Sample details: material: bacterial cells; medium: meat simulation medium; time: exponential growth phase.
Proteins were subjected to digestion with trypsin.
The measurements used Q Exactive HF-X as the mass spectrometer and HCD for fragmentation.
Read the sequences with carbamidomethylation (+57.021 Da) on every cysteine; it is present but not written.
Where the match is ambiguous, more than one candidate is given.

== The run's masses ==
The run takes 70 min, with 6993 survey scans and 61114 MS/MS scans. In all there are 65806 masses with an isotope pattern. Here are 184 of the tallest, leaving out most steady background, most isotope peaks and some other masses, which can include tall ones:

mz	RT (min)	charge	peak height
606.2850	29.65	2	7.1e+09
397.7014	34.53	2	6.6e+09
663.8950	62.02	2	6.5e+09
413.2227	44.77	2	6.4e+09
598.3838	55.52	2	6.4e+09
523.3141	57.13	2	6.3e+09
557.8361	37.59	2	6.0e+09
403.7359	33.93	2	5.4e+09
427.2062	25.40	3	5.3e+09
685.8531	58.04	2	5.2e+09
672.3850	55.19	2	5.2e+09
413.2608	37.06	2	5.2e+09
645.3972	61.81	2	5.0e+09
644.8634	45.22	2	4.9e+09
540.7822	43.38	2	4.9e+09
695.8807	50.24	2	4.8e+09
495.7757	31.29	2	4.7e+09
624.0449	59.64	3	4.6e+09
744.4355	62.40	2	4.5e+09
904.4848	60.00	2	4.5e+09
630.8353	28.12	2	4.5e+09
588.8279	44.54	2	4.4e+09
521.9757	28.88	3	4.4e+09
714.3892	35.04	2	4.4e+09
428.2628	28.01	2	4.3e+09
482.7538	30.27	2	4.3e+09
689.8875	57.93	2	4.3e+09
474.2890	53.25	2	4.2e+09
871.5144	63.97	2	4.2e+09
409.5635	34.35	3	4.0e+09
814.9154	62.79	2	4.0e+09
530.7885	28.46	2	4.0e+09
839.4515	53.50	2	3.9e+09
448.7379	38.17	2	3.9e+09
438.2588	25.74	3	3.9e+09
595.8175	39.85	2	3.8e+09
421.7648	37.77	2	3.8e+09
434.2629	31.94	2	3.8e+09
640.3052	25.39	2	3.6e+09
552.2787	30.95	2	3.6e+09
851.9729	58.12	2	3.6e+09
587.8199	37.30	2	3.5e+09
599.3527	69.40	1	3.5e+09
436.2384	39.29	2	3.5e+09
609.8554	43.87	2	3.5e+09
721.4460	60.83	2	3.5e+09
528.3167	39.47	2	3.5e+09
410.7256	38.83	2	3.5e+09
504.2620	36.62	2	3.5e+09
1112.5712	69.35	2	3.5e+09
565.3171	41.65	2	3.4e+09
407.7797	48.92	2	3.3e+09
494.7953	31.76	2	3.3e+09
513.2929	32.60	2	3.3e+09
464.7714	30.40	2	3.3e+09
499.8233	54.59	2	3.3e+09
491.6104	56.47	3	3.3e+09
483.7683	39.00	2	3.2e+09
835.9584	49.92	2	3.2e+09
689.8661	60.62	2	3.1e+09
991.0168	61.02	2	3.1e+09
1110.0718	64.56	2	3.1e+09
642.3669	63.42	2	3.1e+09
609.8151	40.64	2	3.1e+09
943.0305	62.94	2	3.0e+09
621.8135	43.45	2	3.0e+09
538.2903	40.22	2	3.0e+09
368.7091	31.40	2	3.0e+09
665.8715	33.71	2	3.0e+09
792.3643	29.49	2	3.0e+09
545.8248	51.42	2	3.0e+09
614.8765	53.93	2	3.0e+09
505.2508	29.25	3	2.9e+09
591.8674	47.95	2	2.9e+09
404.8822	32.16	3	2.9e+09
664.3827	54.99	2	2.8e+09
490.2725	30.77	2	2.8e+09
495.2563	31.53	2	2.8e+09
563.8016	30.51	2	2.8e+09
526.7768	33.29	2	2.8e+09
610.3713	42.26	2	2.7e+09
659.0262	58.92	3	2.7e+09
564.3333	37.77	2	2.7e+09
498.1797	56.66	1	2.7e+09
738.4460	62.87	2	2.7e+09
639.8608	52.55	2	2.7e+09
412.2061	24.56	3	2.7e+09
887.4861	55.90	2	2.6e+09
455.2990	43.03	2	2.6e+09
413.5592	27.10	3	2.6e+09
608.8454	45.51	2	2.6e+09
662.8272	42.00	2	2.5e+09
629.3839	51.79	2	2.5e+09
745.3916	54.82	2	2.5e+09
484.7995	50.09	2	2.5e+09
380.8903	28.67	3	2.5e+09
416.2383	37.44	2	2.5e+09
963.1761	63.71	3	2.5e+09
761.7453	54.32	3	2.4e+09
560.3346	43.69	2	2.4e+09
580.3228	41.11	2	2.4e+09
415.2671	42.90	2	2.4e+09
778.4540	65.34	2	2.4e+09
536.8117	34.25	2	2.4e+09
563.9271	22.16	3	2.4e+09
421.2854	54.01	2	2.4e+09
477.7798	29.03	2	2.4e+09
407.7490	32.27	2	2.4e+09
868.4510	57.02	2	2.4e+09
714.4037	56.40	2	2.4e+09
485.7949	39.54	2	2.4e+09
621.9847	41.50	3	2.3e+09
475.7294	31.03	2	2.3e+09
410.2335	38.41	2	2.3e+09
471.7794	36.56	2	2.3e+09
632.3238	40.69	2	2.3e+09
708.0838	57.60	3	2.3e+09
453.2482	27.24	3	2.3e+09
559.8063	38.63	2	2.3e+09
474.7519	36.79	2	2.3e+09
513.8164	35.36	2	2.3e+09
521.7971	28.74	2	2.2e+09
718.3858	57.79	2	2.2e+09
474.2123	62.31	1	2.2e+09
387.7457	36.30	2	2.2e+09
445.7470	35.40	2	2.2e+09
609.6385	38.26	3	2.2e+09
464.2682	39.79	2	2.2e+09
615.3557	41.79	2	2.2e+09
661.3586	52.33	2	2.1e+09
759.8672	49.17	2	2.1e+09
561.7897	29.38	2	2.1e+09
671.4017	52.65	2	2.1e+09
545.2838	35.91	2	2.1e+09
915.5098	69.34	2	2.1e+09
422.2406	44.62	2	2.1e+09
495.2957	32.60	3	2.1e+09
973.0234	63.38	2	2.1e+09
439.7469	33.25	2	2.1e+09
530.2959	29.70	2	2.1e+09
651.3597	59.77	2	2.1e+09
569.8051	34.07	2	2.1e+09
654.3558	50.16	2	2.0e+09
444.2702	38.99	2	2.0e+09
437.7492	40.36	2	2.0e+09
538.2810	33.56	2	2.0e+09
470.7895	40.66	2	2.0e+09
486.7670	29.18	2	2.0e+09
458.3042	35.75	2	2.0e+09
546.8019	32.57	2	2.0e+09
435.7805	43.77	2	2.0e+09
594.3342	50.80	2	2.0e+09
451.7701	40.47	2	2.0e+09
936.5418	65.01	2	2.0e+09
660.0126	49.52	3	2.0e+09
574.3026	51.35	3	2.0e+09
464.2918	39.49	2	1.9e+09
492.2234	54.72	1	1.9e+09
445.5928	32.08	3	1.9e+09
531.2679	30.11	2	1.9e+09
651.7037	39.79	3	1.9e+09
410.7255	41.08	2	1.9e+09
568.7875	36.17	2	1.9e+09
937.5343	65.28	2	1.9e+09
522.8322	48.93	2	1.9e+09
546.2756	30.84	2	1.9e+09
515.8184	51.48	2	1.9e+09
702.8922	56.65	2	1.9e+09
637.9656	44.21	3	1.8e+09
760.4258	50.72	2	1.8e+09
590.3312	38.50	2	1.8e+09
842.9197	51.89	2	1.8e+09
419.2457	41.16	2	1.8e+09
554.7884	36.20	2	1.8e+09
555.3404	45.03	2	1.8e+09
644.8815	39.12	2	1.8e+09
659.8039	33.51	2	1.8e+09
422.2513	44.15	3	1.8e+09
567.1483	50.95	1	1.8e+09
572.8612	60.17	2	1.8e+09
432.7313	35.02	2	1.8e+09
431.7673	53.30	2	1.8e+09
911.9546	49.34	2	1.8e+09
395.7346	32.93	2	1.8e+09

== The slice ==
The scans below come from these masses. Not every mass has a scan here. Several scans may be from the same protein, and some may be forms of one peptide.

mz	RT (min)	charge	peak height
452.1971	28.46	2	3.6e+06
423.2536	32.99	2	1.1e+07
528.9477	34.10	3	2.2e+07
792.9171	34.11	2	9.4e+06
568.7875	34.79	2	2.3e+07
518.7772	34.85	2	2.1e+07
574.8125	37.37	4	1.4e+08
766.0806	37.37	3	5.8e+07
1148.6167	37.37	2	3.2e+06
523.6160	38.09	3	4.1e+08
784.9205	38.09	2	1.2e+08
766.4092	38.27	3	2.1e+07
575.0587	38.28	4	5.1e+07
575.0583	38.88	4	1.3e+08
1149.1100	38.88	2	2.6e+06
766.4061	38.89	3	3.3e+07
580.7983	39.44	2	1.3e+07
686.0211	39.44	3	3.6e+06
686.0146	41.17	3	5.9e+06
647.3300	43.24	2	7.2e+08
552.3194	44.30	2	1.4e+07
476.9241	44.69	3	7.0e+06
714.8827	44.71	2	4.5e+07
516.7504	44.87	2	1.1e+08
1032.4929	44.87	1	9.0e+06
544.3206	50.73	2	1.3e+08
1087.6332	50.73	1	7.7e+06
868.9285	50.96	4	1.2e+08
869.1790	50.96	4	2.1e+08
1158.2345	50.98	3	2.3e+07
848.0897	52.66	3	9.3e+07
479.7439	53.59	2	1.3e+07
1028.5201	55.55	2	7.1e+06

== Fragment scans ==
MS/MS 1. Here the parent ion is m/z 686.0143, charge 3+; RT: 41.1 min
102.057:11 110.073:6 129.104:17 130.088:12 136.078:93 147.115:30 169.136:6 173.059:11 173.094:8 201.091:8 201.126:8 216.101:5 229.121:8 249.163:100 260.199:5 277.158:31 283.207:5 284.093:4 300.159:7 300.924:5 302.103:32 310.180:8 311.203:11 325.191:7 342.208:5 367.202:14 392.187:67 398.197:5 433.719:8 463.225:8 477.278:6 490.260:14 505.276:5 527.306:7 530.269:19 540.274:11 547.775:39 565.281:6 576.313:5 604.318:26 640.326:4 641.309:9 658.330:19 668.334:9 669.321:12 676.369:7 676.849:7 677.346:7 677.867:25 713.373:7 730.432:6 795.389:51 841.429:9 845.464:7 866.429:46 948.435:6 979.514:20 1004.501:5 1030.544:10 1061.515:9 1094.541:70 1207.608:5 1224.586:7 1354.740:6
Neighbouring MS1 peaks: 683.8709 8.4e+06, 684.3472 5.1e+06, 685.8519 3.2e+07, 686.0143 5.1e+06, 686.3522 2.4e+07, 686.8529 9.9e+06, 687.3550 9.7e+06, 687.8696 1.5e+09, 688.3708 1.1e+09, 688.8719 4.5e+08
Top hit: DGEVTAEPVQGQN(deam)GYHIIK (90%)
Source protein: Foldase protein PrsA (prsA, A0A2R7ZZU4)
Peak assignments: imm. Y at 136.078; b3 at 302.103; y1 at 147.115; y12++ at 677.867; y1-H2O at 129.104; y1-NH3 at 130.088; imm. E at 102.057; b2 at 173.059; y9 at 1030.544; y7 at 845.464; internal YHII at 527.306; internal PVQ at 325.191; imm. H at 110.073; y12 at 1354.740; y6 at 730.432; y2 at 260.199; b3-H2O at 284.093

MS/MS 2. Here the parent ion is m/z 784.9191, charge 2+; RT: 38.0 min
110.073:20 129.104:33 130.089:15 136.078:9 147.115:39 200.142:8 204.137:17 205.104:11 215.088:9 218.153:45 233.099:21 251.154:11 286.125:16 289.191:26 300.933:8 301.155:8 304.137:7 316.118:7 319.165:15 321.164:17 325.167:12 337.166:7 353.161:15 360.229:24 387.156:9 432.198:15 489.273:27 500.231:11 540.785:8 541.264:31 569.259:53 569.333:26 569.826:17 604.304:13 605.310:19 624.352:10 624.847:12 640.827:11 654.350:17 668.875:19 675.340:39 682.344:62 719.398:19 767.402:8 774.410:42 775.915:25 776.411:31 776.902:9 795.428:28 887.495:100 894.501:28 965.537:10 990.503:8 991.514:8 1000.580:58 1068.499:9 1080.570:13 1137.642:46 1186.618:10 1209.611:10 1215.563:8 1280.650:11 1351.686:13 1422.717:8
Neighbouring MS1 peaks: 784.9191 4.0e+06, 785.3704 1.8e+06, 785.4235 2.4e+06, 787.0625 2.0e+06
Top hit: MTAQHILVADEAAAK (99%)
Source protein: Foldase protein PrsA (prsA, A0A2R7ZZU4)
Peak assignments: y9 at 887.495; b6 at 682.344; y10 at 1000.580; b5 at 569.259; y11 at 1137.642; y2 at 218.153; y8 at 774.410; y1 at 147.115; y7 at 675.340; y1-H2O at 129.104; a5 at 541.264; precursor-NH3++ at 776.411; b7 at 795.428; b8 at 894.501; y5 at 489.273; y3 at 289.191; precursor-H2O++ at 775.915; y4 at 360.229; b2 at 233.099; imm. H at 110.073; y13++ at 668.875; b11++ at 605.310; y14++ at 719.398; a6 at 654.350; b3-H2O at 286.125; y1-NH3 at 130.089; b4 at 432.198; b10 at 1080.570; y6 at 604.304; b13 at 1351.686; y12-NH3++ at 624.847; a2 at 205.104; b12 at 1280.650; internal HI at 251.154; b12++ at 640.827; b9 at 965.537; b11 at 1209.611; y12-H2O++ at 624.352; b2-H2O at 215.088; internal ADEA at 387.156; b10++ at 540.785; internal TAQ at 301.155; y2-H2O at 200.142; b14 at 1422.717; internal AQH at 337.166; internal ADE at 316.118; b3 at 304.137

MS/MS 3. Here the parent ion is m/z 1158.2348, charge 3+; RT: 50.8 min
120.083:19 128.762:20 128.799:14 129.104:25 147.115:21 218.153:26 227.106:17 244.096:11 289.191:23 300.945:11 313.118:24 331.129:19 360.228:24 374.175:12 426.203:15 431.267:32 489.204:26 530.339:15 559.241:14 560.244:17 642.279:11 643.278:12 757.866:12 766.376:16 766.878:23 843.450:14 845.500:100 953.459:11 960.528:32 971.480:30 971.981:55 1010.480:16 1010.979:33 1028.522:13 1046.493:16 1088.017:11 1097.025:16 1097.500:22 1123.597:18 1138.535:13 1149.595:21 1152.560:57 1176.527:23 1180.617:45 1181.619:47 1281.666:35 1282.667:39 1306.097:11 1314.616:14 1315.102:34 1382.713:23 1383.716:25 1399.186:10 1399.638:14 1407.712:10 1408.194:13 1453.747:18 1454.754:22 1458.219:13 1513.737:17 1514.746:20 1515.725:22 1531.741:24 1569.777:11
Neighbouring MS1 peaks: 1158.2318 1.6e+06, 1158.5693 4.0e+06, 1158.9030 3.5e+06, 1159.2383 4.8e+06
Top hit: ENSLDTGSKEDGGKLPEFDATTGYDPAFVAAAAK (99%)
Source protein: Foldase protein PrsA (prsA, A0A2R7ZZU4)
Peak assignments: y9 at 845.500; precursor-NH3+++ at 1152.560; y19++ 13C at 971.981; y12 13C at 1181.619; y12 at 1180.617; y13 13C at 1282.667; y13 at 1281.666; b19++ 13C at 1010.979; y5 at 431.267; y10 at 960.528; y19++ at 971.480; y2 at 218.153; internal PEFD at 489.204; y1-H2O at 129.104; y14 13C at 1383.716; y4 at 360.228; b15 at 1531.741; b3-H2O at 313.118; b15++ 13C at 766.878; y3 at 289.191; b11 at 1176.527; y14 at 1382.713; y15 13C at 1454.754; y1 at 147.115; b15-H2O 13C at 1514.746; b3 at 331.129; imm. F at 120.083; y11 at 1123.597; y15 at 1453.747; b15-H2O at 1513.737; internal PE at 227.106; internal PEFDA at 560.244; b15++ at 766.376; b19++ at 1010.480; b4-H2O at 426.203; y6 at 530.339; b5 at 559.241; b22-NH3++ at 1138.535; internal PEF at 374.175; b15-NH3++ at 757.866; b2 at 244.096; b25-NH3++ at 1306.097; b6-H2O at 642.279

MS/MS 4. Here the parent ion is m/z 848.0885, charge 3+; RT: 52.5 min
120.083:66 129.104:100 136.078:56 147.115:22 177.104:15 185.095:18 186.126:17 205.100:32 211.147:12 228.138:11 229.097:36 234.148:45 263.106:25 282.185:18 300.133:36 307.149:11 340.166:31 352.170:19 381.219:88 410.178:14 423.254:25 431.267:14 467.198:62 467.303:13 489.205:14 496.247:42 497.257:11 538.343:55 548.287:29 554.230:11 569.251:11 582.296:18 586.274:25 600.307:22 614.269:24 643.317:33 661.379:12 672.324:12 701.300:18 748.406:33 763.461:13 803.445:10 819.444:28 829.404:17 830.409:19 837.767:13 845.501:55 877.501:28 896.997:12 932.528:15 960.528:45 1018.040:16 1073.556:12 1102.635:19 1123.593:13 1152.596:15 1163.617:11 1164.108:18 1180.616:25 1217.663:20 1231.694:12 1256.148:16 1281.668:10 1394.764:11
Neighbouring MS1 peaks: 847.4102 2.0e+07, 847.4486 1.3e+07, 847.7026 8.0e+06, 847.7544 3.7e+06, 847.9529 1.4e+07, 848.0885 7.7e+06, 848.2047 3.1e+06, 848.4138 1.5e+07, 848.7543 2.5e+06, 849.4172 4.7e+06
Top hit: EDGGKLPEFDATTGYDPAFVAAAAK with an M+1 precursor (90%)
Source protein: Foldase protein PrsA (prsA, A0A2R7ZZU4)
Peak assignments: y1-H2O at 129.104; imm. F at 120.083; imm. Y at 136.078; y9 at 845.501; y10 at 960.528; y12 at 1180.616; y9++ at 423.254; y1 at 147.115; b6 at 600.307; b6-H2O at 582.296; internal PEFD at 489.205; y5 at 431.267; y11 at 1123.593; b13-H2O++ at 672.324; y13 at 1281.668

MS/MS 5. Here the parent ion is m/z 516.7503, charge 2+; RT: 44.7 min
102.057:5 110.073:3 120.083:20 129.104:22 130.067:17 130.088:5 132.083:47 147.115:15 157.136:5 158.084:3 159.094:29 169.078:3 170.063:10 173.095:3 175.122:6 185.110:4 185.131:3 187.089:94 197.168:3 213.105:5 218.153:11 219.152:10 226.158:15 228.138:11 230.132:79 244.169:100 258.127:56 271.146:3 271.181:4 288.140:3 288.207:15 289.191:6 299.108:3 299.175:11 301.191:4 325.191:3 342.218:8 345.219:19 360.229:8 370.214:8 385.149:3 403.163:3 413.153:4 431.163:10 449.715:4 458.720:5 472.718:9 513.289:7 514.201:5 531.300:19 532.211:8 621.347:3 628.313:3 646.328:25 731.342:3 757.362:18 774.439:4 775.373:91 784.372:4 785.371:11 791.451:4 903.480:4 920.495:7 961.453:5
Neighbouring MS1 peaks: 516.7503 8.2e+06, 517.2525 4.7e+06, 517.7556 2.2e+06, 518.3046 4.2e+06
Top hit: AWEDWTPK (99%)
Source protein: Foldase protein PrsA (prsA, A0A2R7ZZU4)
Peak assignments: y2 at 244.169; y6 at 775.373; a2 at 230.132; b2 at 258.127; imm. W at 159.094; y5 at 646.328; y1-H2O at 129.104; y3 at 345.219; y4 at 531.300; y6-H2O at 757.362; y2-H2O at 226.158; y1 at 147.115; internal WED at 431.163; y7-NH3++ at 472.718; internal EDWT at 532.211; y4-H2O at 513.289; y1-NH3 at 130.088; imm. E at 102.057; y7 at 961.453; internal WED-H2O at 413.153; internal WT at 288.140; y5-H2O at 628.313

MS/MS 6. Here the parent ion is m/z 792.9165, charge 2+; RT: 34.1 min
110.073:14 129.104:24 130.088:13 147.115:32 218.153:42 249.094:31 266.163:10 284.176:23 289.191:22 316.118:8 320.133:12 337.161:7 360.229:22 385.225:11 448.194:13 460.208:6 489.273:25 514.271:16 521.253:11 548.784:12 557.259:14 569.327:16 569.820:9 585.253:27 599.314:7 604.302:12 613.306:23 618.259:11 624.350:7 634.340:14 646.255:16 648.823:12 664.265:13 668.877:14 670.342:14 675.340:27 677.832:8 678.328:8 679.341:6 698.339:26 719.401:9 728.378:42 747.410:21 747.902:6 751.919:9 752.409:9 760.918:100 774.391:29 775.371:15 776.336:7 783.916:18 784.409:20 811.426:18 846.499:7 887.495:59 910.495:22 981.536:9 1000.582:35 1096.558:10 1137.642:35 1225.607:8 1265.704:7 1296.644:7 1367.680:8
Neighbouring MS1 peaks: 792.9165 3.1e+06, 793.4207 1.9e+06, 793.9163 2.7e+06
Against scan 2, the neutral mass is about 15.99 Da heavier. Recurring here: scan 2's y5, y6, y7, y9, y10, y11, y13++ and y14++. Moved by the same mass: scan 2's b2 to 249.094, b3 to 320.133, b4 to 448.194, b5 to 585.253, b6 to 698.339.
Top hit: M(ox)TAQHILVADEAAAK (99%)
Source protein: Foldase protein PrsA (prsA, A0A2R7ZZU4)
Peak assignments: precursor-CH4SO++ at 760.918; y9 at 887.495; y2 at 218.153; y10 at 1000.582; y11 at 1137.642; y1 at 147.115; b2 at 249.094; b5 at 585.253; y7 at 675.340; b6 at 698.339; y5 at 489.273; y1-H2O at 129.104; b11++ at 613.306; y4 at 360.229; b8 at 910.495; y3 at 289.191; precursor-NH3++ at 784.409; b7 at 811.426; precursor-H2O++ at 783.916; y11++ at 569.327; b6-CH4SO at 634.340; y13++ at 668.877; a6 at 670.342; a5 at 557.259; imm. H at 110.073; y1-NH3 at 130.088; b4 at 448.194; y6 at 604.302; b3 at 320.133; b12++ at 648.823; b10++ at 548.784; b5-CH4SO at 521.253; b10 at 1096.558; y14++ at 719.401; b9 at 981.536; internal ADE at 316.118; b13 at 1367.680; b11 at 1225.607; b8-CH4SO at 846.499; b12 at 1296.644; y12 at 1265.704; y12-H2O++ at 624.350

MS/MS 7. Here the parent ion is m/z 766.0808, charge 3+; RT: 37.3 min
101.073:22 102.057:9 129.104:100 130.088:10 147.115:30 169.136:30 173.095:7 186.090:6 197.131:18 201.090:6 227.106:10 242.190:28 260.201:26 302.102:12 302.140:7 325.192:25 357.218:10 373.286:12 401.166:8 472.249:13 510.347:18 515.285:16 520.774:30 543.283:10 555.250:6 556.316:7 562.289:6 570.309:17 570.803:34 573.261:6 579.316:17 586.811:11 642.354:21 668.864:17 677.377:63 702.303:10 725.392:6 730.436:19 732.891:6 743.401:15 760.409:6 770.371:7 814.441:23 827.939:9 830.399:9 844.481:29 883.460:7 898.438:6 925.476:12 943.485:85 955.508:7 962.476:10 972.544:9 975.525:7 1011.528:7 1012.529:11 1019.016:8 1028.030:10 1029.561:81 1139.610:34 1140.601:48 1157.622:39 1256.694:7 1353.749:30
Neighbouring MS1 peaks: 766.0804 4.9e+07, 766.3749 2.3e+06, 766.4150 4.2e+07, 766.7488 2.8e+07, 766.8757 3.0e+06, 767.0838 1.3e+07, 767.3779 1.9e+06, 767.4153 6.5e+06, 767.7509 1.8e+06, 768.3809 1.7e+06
Relative to scan 1, this peptide measures about 240.20 Da heavier. The peaks in common include scan 1's y1, y2 and y6.
Top hit: LKDGEVTAEPVQGQNGYHIIK (99%)
Source protein: Foldase protein PrsA (prsA, A0A2R7ZZU4)
Peak assignments: y1-H2O at 129.104; b9 at 943.485; y9 at 1029.561; y12++ at 677.377; y10-NH3 at 1140.601; y10 at 1157.622; b11 at 1139.610; y10-NH3++ at 570.803; y1 at 147.115; internal PV-CO at 169.136; y12 at 1353.749; b10++ at 520.774; y7 at 844.481; b2 at 242.190; y2 at 260.201; internal PVQ at 325.192; b8 at 814.441; imm. Q at 101.073; b6 at 642.354; y6 at 730.436; y4 at 510.347; internal PV at 197.131; y10++ at 579.316; b11++ at 570.309; y12-NH3++ at 668.864; y9++ at 515.285; b7 at 743.401; b9++ at 472.249; internal DGE at 302.102; y3 at 373.286; b9-H2O at 925.476; y9-NH3 at 1012.529; y1-NH3 at 130.088; internal EP at 227.106; b18++ at 962.476; b5 at 543.283; b3 at 357.218; y19++ at 1028.030; y15++ at 827.939; imm. E at 102.057; y8 at 972.544; b19++ at 1019.016; internal TAE at 302.140; internal TA at 173.095; y11 at 1256.694; y8-NH3 at 955.508; internal QG at 186.090; y13-H2O++ at 732.891; precursor-NH3+++ at 760.409; internal AE at 201.090; b7-H2O at 725.392

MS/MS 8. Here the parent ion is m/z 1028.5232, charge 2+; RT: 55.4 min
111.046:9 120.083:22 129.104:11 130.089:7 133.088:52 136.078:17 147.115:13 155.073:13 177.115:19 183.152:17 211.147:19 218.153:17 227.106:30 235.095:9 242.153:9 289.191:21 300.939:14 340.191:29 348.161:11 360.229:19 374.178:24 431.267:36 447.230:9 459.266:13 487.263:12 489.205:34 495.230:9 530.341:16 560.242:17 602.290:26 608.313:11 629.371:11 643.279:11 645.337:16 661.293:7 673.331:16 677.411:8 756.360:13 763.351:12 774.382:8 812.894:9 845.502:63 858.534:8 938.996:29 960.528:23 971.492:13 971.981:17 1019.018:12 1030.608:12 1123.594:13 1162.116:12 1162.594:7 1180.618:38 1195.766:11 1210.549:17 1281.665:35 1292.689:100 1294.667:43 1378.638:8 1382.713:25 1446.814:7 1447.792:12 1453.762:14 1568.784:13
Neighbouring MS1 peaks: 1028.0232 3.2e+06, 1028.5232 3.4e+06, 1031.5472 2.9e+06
Top hit: LPEFDATTGYDPAFVAAAAK with an M+1 precursor (99%)
Source protein: Foldase protein PrsA (prsA, A0A2R7ZZU4)
Peak assignments: y9 at 845.502; y12 at 1180.618; y5 at 431.267; y13 at 1281.665; internal PEFD at 489.205; internal PE at 227.106; b3 at 340.191; b5 at 602.290; y14 at 1382.713; internal PEF at 374.178; y10 at 960.528; imm. F at 120.083; y3 at 289.191; b2 at 211.147; y4 at 360.229; internal PEFDA at 560.242; a2 at 183.152; b11 at 1210.549; imm. Y at 136.078; y2 at 218.153; y6 at 530.341; a6 at 645.337; b6 at 673.331; y15 at 1453.762; y1 at 147.115; y16 at 1568.784; b7-H2O at 756.360; a4 at 459.266; y11 at 1123.594; precursor-H2O++ at 1019.018; b4 at 487.263; y1-H2O at 129.104; internal VAA at 242.153; b13 at 1378.638; y7 at 677.411; b7 at 774.382; internal PEFDAT at 661.293; y1-NH3 at 130.089

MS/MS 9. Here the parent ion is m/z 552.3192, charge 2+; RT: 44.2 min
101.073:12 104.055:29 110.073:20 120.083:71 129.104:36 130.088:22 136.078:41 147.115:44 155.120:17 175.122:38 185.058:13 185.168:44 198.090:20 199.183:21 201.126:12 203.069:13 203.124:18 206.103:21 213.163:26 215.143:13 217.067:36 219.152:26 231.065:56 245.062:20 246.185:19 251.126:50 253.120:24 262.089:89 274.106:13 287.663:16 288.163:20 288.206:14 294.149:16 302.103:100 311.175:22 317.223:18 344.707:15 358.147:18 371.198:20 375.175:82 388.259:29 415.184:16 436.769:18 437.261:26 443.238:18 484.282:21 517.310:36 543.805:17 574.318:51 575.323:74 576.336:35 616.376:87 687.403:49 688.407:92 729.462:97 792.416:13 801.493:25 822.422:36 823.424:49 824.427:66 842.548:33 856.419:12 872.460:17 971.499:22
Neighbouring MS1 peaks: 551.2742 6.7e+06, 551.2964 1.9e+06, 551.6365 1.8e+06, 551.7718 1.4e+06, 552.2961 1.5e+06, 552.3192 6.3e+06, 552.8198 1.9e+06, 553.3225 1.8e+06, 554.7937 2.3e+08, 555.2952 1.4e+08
Top hit: M(ox)NLLVEAAVK (99%)
Source protein: Foldase protein PrsA (prsA, A0A2R7ZZU4)
Peak assignments: y7 at 729.462; b2 at 262.089; y6 at 616.376; b3 at 375.175; y1 at 147.115; y5 at 517.310; y1-H2O at 129.104; y8 at 842.548; imm. M at 104.055; y4 at 388.259; b3-CH4SO at 311.175; y1-NH3 at 130.088; b2-CH4SO at 198.090; b2-NH3 at 245.062; internal VEAA at 371.198; y2 at 246.185; y3 at 317.223; b3-NH3 at 358.147; precursor-NH3++ at 543.805

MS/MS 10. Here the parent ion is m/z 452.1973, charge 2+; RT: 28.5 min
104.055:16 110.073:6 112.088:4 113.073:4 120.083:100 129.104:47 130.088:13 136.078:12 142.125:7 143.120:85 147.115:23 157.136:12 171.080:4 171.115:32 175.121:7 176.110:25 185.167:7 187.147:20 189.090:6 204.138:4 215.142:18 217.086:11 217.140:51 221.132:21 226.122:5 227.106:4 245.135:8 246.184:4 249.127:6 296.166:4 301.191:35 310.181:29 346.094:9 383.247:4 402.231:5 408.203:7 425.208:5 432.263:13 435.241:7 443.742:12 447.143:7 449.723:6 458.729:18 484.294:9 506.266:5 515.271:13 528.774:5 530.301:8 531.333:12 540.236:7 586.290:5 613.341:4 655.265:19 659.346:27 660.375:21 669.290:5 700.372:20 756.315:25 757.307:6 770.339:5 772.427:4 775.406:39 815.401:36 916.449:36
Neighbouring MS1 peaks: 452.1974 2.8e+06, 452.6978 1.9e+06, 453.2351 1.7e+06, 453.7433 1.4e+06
Top hit: FTDDDYK (99%)
Source protein: Foldase protein PrsA (prsA, A0A2R7ZZU4)
Peak assignments: imm. F at 120.083; y1-H2O at 129.104; y2 at 310.181; y6 at 756.315; y1 at 147.115; a2 at 221.132; y5 at 655.265; y1-NH3 at 130.088; imm. Y at 136.078; internal DDD at 346.094; internal TDDD at 447.143; y4 at 540.236; b2 at 249.127; y3 at 425.208
Apparently also in the isolation window: MIEASAPGK, 2+, precursor 452.24. Ions: y2 at 204.138; b2 at 245.135; y3 at 301.191; y6 at 530.301; y7 at 659.346; y8 at 772.427

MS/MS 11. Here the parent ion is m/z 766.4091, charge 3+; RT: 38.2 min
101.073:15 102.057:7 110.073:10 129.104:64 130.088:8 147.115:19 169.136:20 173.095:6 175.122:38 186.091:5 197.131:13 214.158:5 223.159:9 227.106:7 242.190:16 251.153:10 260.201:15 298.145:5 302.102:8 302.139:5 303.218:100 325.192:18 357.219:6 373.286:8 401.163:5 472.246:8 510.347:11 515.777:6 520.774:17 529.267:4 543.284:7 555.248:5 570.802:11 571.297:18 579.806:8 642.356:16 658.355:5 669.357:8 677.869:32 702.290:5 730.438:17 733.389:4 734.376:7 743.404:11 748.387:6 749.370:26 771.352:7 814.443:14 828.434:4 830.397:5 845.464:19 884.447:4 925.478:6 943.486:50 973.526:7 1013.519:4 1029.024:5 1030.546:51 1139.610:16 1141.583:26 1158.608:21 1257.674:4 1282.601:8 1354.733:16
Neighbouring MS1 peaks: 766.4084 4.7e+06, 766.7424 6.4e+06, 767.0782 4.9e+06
Compared with scan 7, the neutral mass is about 0.98 Da heavier. Recurring here: scan 7's b9++, b10++, b11, y1, y2, y3, y4 and y6. Shifted by that mass, divided by the ion's charge: that scan's y7 to 845.464, y8 to 973.526, y9 to 1030.546, y9++ to 515.777, y10 to 1158.608.
Top hit: LKDGEVTAEPVQGQN(deam)GYHIIK (99%)
Source protein: Foldase protein PrsA (prsA, A0A2R7ZZU4)
Peak assignments: y1-H2O at 129.104; y9 at 1030.546; b9 at 943.486; y12++ at 677.869; y10-NH3 at 1141.583; y10 at 1158.608; internal PV-CO at 169.136; y7 at 845.464; y1 at 147.115; internal PVQ at 325.192; y10-NH3++ at 571.297; y6 at 730.438; b10++ at 520.774; y12 at 1354.733; b6 at 642.356; b11 at 1139.610; b2 at 242.190; y2 at 260.201; imm. Q at 101.073; b8 at 814.443; internal PV at 197.131; y4 at 510.347; b7 at 743.404; imm. H at 110.073; internal HI at 251.153; internal HI-CO at 223.159; y12-NH3++ at 669.357; y10++ at 579.806; y1-NH3 at 130.088; y3 at 373.286; internal DGE at 302.102; b9++ at 472.246; internal EP at 227.106; b5 at 543.284; y8 at 973.526; imm. E at 102.057; internal TA at 173.095; y9++ at 515.777; b3 at 357.219; b9-H2O at 925.478; internal AEP at 298.145; internal TAE at 302.139; internal QG at 186.091; y13-H2O++ at 733.389; y15++ at 828.434; y9-NH3 at 1013.519; y11 at 1257.674

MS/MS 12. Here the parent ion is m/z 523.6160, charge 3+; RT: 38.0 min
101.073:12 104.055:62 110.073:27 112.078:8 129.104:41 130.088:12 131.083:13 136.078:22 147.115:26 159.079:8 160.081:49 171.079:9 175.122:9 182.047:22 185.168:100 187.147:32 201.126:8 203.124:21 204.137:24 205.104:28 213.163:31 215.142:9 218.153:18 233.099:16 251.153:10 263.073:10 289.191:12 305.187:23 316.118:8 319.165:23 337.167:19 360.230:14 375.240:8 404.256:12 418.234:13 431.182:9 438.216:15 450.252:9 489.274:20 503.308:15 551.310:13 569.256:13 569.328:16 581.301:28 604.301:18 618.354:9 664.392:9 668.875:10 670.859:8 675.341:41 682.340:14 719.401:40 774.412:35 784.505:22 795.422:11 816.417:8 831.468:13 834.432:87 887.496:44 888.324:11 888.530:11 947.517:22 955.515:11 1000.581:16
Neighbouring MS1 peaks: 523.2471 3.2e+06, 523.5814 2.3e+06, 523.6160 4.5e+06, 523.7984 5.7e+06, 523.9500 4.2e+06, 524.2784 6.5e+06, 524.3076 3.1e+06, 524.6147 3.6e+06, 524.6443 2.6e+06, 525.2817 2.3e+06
Same neutral mass as scan 2, in a different charge state and at about the same time. Shared peaks include that scan's y5, y6, y7, y8, y9, y10, y13++ and y14++.
Top hit: MTAQHILVADEAAAK (99%)
Source protein: Foldase protein PrsA (prsA, A0A2R7ZZU4)
Peak assignments: imm. M at 104.055; y9 at 887.496; y1-H2O at 129.104; y7 at 675.341; y14++ at 719.401; y8 at 774.412; a2 at 205.104; imm. H at 110.073; y1 at 147.115; y5 at 489.274; internal AQH at 337.167; y6 at 604.301; y2 at 218.153; b2 at 233.099; y11++ at 569.328; y10 at 1000.581; internal TAQH at 438.216; y4 at 360.230; b6 at 682.340; b5 at 569.256; y3 at 289.191; imm. Q at 101.073; y1-NH3 at 130.088; y13++ at 668.875; internal AQHI at 450.252; y2-NH3 at 201.126; internal ADE at 316.118

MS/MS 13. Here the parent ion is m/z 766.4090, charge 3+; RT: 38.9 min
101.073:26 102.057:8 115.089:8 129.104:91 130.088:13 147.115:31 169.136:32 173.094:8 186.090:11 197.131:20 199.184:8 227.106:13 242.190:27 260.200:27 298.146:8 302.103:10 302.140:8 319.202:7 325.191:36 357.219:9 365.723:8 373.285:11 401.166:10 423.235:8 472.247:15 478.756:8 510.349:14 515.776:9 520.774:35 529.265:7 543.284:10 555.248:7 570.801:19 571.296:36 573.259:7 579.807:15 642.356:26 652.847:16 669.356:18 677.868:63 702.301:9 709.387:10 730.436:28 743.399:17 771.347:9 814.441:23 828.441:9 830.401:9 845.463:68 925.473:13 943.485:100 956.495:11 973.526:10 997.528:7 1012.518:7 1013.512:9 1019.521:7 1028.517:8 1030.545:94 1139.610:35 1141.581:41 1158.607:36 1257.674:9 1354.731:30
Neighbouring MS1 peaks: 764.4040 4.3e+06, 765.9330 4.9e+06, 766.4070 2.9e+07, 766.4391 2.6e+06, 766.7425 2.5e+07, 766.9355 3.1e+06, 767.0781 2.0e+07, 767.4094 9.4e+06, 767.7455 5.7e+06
Same precursor as scan 11. The peaks in common include scan 11's y8, y9, y9++, y10, y10++, y11, y12 and y12++.
Top hit: LKDGEVTAEPVQGQN(deam)GYHIIK (99%)
Source protein: Foldase protein PrsA (prsA, A0A2R7ZZU4)
Peak assignments: b9 at 943.485; y9 at 1030.545; y1-H2O at 129.104; y7 at 845.463; y12++ at 677.868; y10-NH3 at 1141.581; y10 at 1158.607; y10-NH3++ at 571.296; internal PVQ at 325.191; b10++ at 520.774; b11 at 1139.610; internal PV-CO at 169.136; y1 at 147.115; y12 at 1354.731; y6 at 730.436; y2 at 260.200; b2 at 242.190; imm. Q at 101.073; b6 at 642.356; b8 at 814.441; internal PV at 197.131; y12-NH3++ at 669.356; b7 at 743.399; y10++ at 579.807; b9++ at 472.247; y4 at 510.349; y1-NH3 at 130.088; internal EP at 227.106; b9-H2O at 925.473; y8-NH3 at 956.495; y3 at 373.285; internal QG at 186.090; internal DGE at 302.103; b5 at 543.284; y8 at 973.526; y9++ at 515.776; y7-NH3 at 828.441; y9-NH3 at 1013.512; b3 at 357.219; y11 at 1257.674; y8-NH3++ at 478.756; internal AEP at 298.146; internal TA at 173.094; imm. E at 102.057; y7++ at 423.235; y6++ at 365.723; y19++ at 1028.517; internal TAE at 302.140; b19++ at 1019.521

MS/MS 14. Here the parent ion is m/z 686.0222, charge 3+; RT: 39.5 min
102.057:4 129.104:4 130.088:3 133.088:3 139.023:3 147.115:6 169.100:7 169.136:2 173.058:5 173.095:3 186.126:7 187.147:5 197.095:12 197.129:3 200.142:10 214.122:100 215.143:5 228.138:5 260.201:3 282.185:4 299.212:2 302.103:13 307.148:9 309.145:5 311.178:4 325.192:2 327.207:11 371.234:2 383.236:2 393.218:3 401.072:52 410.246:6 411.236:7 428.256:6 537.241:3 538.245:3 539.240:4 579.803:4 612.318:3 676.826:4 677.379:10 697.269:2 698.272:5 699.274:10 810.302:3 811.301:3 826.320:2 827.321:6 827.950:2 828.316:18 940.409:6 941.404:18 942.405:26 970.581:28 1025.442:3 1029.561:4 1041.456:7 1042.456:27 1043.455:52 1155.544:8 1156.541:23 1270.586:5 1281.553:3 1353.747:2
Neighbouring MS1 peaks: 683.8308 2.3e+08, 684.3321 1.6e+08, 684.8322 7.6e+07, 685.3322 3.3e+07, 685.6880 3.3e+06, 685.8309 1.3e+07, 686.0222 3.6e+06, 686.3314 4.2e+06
Top hit: DGEVTAEPVQGQNGYHIIK with an M+1 precursor (90%)
Source protein: Foldase protein PrsA (prsA, A0A2R7ZZU4)
Peak assignments: b3 at 302.103; y12++ at 677.379; y1 at 147.115; y3++ at 187.147; b2 at 173.058; imm. E at 102.057; y9 at 1029.561; y1-H2O at 129.104; y1-NH3 at 130.088; y2 at 260.201; y12 at 1353.747; y15++ at 827.950

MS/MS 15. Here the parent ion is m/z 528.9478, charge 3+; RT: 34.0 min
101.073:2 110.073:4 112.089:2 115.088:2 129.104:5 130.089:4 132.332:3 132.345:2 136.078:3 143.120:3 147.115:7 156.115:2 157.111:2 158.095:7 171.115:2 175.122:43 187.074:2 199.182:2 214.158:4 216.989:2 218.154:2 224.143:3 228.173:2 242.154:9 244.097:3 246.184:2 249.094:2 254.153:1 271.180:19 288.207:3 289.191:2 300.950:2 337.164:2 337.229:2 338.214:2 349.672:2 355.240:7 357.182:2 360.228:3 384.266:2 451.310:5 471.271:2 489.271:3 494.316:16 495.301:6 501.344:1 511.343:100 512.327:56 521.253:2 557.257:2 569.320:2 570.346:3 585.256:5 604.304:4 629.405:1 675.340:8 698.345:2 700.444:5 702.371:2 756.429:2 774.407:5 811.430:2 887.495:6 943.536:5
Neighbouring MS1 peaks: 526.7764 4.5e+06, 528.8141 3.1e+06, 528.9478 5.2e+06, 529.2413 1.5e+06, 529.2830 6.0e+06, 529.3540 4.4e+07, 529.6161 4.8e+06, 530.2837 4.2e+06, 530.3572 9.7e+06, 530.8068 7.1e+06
Same neutral mass as scan 6, in a different charge state and at about the same time. The peaks in common include that scan's y2, y3, y4, y5, y6, y7, y9 and y11++.
Top hit: M(ox)TAQHILVADEAAAK (90%)
Source protein: Foldase protein PrsA (prsA, A0A2R7ZZU4)
Peak assignments: y3-H2O at 271.180; y7 at 675.340; y1 at 147.115; y9 at 887.495; y8 at 774.407; y1-H2O at 129.104; b5 at 585.256; y1-NH3 at 130.089; y6 at 604.304; imm. H at 110.073; y5 at 489.271; y4 at 360.228; y2 at 218.154; b6 at 698.345; y5-H2O at 471.271; b5-CH4SO at 521.253; b2 at 249.094; y11++ at 569.320; imm. Q at 101.073; y3 at 289.191; b6++ at 349.672; b7 at 811.430; a5 at 557.257

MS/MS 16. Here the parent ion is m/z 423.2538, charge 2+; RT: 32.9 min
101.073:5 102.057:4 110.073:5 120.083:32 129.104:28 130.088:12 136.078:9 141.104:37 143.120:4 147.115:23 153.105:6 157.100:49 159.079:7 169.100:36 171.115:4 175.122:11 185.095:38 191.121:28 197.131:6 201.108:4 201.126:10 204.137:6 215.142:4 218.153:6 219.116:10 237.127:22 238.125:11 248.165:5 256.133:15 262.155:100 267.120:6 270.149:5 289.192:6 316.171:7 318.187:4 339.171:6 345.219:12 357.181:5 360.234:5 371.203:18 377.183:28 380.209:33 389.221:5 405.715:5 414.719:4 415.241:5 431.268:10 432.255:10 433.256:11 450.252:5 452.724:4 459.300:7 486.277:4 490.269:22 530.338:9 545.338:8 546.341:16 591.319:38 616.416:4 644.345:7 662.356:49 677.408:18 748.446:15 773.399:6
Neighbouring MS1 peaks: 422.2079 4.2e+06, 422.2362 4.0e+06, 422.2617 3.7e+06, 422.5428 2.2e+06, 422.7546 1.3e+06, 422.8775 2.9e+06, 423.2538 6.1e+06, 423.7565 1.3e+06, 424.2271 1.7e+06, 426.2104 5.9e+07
Relative to scan 3, this peptide measures about 2627.19 Da lighter. Shared peaks include scan 3's y1, y2, y3, y4, y5 and y6.
Top hit: PAFVAAAAK (99%)
Source protein: Foldase protein PrsA (prsA, A0A2R7ZZU4)
Peak assignments: a2 at 141.104; b2 at 169.100; imm. F at 120.083; y1-H2O at 129.104; y1 at 147.115; y7 at 677.408; y8 at 748.446; y1-NH3 at 130.088; y5 at 431.268; y2-NH3 at 201.126; y6 at 530.338; b3 at 316.171; y2 at 218.153; y3 at 289.192; y4 at 360.234; b4 at 415.241; internal AFVA at 389.221; b5 at 486.277; internal AFV at 318.187

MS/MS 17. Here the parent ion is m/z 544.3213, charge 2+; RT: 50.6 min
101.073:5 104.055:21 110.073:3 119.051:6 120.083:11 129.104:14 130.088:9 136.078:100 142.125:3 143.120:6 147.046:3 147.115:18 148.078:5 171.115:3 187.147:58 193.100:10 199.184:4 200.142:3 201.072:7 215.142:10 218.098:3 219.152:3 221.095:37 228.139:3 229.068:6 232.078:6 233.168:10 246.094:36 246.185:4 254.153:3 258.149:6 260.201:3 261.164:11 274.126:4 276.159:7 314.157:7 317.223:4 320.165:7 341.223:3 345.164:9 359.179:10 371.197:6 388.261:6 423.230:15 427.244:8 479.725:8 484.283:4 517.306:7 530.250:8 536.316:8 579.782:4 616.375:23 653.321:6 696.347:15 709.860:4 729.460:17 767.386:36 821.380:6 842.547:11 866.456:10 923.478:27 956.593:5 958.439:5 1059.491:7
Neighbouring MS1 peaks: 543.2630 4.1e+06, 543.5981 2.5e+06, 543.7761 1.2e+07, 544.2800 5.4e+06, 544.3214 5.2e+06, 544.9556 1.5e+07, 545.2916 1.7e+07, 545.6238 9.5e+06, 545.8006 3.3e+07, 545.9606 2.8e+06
Compared with scan 9, the neutral mass is about 16.00 Da lighter. Recurring here: scan 9's y1, y2, y3, y4, y5, y6, y7 and y8. Moved by the same mass: scan 9's b2 to 246.094, b3 to 359.179.
Top hit: MNLLVEAAVK (99%)
Source protein: Foldase protein PrsA (prsA, A0A2R7ZZU4)
Peak assignments: b2 at 246.094; y6 at 616.375; imm. M at 104.055; y1 at 147.115; y7 at 729.460; y1-H2O at 129.104; y8 at 842.547; b3 at 359.179; y1-NH3 at 130.088; y5 at 517.306; b2-NH3 at 229.068; y4 at 388.261; internal VEAA at 371.197; y9 at 956.593; y2 at 246.185; y3 at 317.223; internal NLL at 341.223; a2 at 218.098
Apparently also in the isolation window: YGVACLFEK, 2+, precursor 543.78. Ions: b2 at 221.095; y2 at 276.159; b3 at 320.165; y3 at 423.230; y4 at 536.316; y5 at 696.347; y6 at 767.386; y7 at 866.456; y8 at 923.478

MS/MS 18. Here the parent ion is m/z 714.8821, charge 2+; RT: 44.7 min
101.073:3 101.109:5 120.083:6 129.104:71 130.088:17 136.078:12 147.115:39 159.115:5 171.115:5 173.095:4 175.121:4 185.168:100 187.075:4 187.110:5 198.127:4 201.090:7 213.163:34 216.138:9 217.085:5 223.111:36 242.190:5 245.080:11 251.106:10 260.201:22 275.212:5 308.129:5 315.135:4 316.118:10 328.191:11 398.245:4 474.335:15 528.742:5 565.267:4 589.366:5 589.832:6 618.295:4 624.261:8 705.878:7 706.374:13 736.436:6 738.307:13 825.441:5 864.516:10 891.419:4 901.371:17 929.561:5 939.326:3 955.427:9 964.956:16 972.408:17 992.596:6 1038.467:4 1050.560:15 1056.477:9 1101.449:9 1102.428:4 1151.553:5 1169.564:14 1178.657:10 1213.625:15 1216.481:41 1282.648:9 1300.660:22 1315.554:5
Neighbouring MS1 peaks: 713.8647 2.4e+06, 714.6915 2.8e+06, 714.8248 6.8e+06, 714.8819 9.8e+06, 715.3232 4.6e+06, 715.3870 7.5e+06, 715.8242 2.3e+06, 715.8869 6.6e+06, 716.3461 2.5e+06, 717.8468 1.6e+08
Top hit: KSYGEQFDTLLK (99%)
Source protein: Foldase protein PrsA (prsA, A0A2R7ZZU4)
Peak assignments: y1-H2O at 129.104; y1 at 147.115; y2 at 260.201; y11 at 1300.660; y1-NH3 at 130.088; y4 at 474.335; y9 at 1050.560; y10 at 1213.625; b10 at 1169.564; precursor-NH3++ at 706.374; imm. Y at 136.078; b11 at 1282.648; b8 at 955.427; b9 at 1056.477; b2 at 216.138; precursor-H2O++ at 705.878; imm. F at 120.083; y6 at 736.436; b9++ at 528.742; internal SYG at 308.129; y2-H2O at 242.190; a1 at 101.109; y5 at 589.366; b10-H2O at 1151.553; b2-H2O at 198.127; b9-H2O at 1038.467; b5 at 565.267; internal GEQ at 315.135; imm. Q at 101.073

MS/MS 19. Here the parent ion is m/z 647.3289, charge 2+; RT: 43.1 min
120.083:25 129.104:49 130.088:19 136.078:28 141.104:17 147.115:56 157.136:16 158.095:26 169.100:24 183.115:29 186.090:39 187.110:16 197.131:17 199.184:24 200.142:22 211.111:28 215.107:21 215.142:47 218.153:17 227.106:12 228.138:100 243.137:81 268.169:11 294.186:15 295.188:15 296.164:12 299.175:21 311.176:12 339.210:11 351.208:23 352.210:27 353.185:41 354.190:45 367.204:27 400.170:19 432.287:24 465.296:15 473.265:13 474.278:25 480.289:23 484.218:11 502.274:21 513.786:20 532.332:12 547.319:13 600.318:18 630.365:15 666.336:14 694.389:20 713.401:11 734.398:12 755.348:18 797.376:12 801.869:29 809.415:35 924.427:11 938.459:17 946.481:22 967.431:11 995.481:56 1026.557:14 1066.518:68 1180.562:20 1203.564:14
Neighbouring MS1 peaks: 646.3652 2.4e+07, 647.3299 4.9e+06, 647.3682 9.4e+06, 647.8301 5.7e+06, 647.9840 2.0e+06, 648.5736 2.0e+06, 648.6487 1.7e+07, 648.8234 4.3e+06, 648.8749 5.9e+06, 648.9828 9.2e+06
Top hit: INAGEDFDTLAK (99%)
Source protein: Foldase protein PrsA (prsA, A0A2R7ZZU4)
Peak assignments: b2 at 228.138; y10 at 1066.518; y9 at 995.481; y1 at 147.115; y1-H2O at 129.104; y7 at 809.415; b2-NH3 at 211.111; imm. F at 120.083; y4 at 432.287; a2 at 200.142; b3 at 299.175; y11 at 1180.562; y6 at 694.389; y1-NH3 at 130.088; y2 at 218.153; y8 at 938.459; y5 at 547.319

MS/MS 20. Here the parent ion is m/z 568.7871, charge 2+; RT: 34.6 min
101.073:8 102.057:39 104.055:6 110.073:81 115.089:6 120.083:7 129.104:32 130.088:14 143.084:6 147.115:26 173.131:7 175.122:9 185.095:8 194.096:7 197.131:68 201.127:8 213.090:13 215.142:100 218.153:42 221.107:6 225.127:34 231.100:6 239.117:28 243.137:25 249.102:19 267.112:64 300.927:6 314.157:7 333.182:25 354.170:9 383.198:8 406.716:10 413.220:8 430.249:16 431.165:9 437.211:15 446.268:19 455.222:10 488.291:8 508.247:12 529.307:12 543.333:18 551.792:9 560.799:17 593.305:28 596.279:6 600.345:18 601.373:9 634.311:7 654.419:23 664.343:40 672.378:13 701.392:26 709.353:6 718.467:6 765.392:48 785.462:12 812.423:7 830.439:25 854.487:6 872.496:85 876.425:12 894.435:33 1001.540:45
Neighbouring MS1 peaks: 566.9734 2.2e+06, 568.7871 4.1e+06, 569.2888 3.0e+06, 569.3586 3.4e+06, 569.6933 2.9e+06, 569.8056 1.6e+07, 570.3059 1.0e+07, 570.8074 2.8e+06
Top hit: ELETAM(ox)LDAK (99%)
Source protein: Foldase protein PrsA (prsA, A0A2R7ZZU4)
Peak assignments: a2 at 215.142; y7 at 765.392; y2 at 218.153; y6 at 664.343; a1 at 102.057; b2-H2O at 225.127; y8 at 894.435; y1-H2O at 129.104; y5 at 593.305; y1 at 147.115; y7-CH4SO at 701.392; b2 at 243.137; y8-CH4SO at 830.439; y3 at 333.182; y4 at 446.268; y6-CH4SO at 600.345; y1-NH3 at 130.088; y5-CH4SO at 529.307; y8-H2O at 876.425; b4-H2O at 455.222; b3-H2O at 354.170; y7++ at 383.198; y2-NH3 at 201.127; imm. M at 104.055

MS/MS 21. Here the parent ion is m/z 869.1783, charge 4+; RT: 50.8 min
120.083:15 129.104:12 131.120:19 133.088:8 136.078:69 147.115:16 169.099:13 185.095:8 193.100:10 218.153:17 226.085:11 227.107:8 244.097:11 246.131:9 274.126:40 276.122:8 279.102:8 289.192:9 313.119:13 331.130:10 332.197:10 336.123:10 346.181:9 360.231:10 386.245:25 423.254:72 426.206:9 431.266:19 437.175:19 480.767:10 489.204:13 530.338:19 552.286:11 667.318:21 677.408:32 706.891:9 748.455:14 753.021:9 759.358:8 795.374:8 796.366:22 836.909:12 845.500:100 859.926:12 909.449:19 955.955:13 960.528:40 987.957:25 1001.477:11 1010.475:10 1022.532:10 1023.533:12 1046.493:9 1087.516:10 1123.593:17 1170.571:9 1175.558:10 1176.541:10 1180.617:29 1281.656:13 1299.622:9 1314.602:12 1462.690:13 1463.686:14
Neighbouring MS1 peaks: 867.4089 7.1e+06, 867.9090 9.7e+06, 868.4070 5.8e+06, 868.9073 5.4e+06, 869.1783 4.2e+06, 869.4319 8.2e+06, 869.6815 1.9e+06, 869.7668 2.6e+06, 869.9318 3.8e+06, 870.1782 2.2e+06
Top hit: ENSLDTGSKEDGGKLPEFDATTGYDPAFVAAAAK with an M+1 precursor (90%)
Source protein: Foldase protein PrsA (prsA, A0A2R7ZZU4)
Peak assignments: y9 at 845.500; y9++ at 423.254; imm. Y at 136.078; y10 at 960.528; y7 at 677.408; y12 at 1180.617; y5 at 431.266; internal TGYD at 437.175; y6 at 530.338; y11 at 1123.593; y2 at 218.153; y1 at 147.115; imm. F at 120.083; internal PEFD at 489.204; b3-H2O at 313.119; y13 at 1281.656; internal PA at 169.099; y1-H2O at 129.104; b25++ at 1314.602; b2 at 244.097; b19-H2O++ at 1001.477; b2-H2O at 226.085; y4 at 360.231; b21-H2O++ at 1087.516; y10++ at 480.767; b23++ at 1175.558; internal GYD at 336.123; b3 at 331.130; b19++ at 1010.475; b4-H2O at 426.206; y3 at 289.192; internal PE at 227.107; internal YD at 279.102

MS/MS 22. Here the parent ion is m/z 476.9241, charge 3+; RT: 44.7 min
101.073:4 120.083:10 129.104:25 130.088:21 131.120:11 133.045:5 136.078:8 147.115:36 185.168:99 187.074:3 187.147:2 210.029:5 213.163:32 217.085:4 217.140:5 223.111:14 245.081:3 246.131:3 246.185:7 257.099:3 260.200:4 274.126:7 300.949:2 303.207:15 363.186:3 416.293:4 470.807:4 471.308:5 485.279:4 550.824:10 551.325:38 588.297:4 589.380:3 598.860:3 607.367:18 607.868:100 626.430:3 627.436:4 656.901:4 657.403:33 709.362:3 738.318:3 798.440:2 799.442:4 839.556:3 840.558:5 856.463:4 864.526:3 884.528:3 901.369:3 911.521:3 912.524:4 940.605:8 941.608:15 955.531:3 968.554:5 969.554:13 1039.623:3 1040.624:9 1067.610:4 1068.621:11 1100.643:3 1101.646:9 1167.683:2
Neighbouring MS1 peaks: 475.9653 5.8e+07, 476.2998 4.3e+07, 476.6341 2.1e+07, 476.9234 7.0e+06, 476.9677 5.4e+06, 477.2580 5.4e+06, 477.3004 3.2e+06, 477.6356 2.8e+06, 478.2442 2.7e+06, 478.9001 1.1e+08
Top hit: KSYGEQFDTLLK (90%)
Source protein: Foldase protein PrsA (prsA, A0A2R7ZZU4)
Peak assignments: y1 at 147.115; y1-NH3 at 130.088; imm. F at 120.083; imm. Y at 136.078; b5-H2O++ at 274.126; y2 at 260.200; y3++ at 187.147

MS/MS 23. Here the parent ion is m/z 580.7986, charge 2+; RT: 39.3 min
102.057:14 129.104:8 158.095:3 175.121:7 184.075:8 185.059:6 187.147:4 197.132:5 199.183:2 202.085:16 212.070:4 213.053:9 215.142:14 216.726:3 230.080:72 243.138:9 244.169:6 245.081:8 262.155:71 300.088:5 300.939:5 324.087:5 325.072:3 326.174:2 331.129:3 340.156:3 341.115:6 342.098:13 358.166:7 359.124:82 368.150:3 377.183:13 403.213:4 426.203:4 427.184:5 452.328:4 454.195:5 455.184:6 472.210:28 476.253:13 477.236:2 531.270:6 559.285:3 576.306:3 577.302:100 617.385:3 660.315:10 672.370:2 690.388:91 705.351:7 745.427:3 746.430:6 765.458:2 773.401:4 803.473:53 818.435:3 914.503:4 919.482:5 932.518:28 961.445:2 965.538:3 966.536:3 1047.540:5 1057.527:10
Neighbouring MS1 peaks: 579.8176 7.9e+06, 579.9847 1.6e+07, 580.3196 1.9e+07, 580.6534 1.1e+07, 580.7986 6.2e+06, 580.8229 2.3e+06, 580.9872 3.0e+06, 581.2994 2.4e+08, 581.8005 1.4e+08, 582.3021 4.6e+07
Top hit: KAWEDWTPK (90%)
Source protein: Foldase protein PrsA (prsA, A0A2R7ZZU4)
Peak assignments: y7-H2O++ at 472.210; y2 at 244.169; y7 at 961.445

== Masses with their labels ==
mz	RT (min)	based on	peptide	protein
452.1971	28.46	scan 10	FTDDDYK	prsA
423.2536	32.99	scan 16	PAFVAAAAK	prsA
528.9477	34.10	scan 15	M(ox)TAQHILVADEAAAK	prsA
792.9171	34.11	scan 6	M(ox)TAQHILVADEAAAK	prsA
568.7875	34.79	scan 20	ELETAM(ox)LDAK	prsA
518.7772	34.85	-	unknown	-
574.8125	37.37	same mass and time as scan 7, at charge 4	LKDGEVTAEPVQGQNGYHIIK	prsA
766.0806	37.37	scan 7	LKDGEVTAEPVQGQNGYHIIK	prsA
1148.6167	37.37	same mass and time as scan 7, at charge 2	LKDGEVTAEPVQGQNGYHIIK	prsA
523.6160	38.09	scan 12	MTAQHILVADEAAAK	prsA
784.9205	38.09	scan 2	MTAQHILVADEAAAK	prsA
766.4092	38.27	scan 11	LKDGEVTAEPVQGQN(deam)GYHIIK	prsA
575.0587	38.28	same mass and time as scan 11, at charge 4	LKDGEVTAEPVQGQN(deam)GYHIIK	prsA
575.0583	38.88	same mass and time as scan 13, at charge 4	LKDGEVTAEPVQGQN(deam)GYHIIK	prsA
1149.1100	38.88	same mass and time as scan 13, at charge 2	LKDGEVTAEPVQGQN(deam)GYHIIK	prsA
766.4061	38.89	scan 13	LKDGEVTAEPVQGQN(deam)GYHIIK	prsA
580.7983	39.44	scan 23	KAWEDWTPK	prsA
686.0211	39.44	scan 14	DGEVTAEPVQGQNGYHIIK with an M+1 precursor	prsA
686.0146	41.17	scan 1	DGEVTAEPVQGQN(deam)GYHIIK	prsA
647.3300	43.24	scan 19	INAGEDFDTLAK	prsA
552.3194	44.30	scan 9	M(ox)NLLVEAAVK	prsA
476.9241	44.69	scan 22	KSYGEQFDTLLK	prsA
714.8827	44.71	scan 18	KSYGEQFDTLLK	prsA
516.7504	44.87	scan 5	AWEDWTPK	prsA
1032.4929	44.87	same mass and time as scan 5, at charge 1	AWEDWTPK	prsA
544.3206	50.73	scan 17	MNLLVEAAVK	prsA
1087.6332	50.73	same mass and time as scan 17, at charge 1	MNLLVEAAVK	prsA
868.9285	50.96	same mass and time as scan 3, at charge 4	ENSLDTGSKEDGGKLPEFDATTGYDPAFVAAAAK	prsA
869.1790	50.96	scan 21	ENSLDTGSKEDGGKLPEFDATTGYDPAFVAAAAK with an M+1 precursor	prsA
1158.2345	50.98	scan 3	ENSLDTGSKEDGGKLPEFDATTGYDPAFVAAAAK	prsA
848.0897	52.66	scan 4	EDGGKLPEFDATTGYDPAFVAAAAK with an M+1 precursor	prsA
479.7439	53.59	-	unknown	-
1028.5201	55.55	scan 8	LPEFDATTGYDPAFVAAAAK with an M+1 precursor	prsA

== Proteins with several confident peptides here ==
- Scans 1, 2, 3, 4, 5, 6, 7, 8, 9, 10, 11, 12, 13, 14, 15, 16, 17, 18, 19, 20, 21, 22 and 23: 14 peptides of Foldase protein PrsA (prsA, A0A2R7ZZU4). These scans cover residues 82-93, 108-117, 122-152, 158-224 and 240-249 of its 307 residues.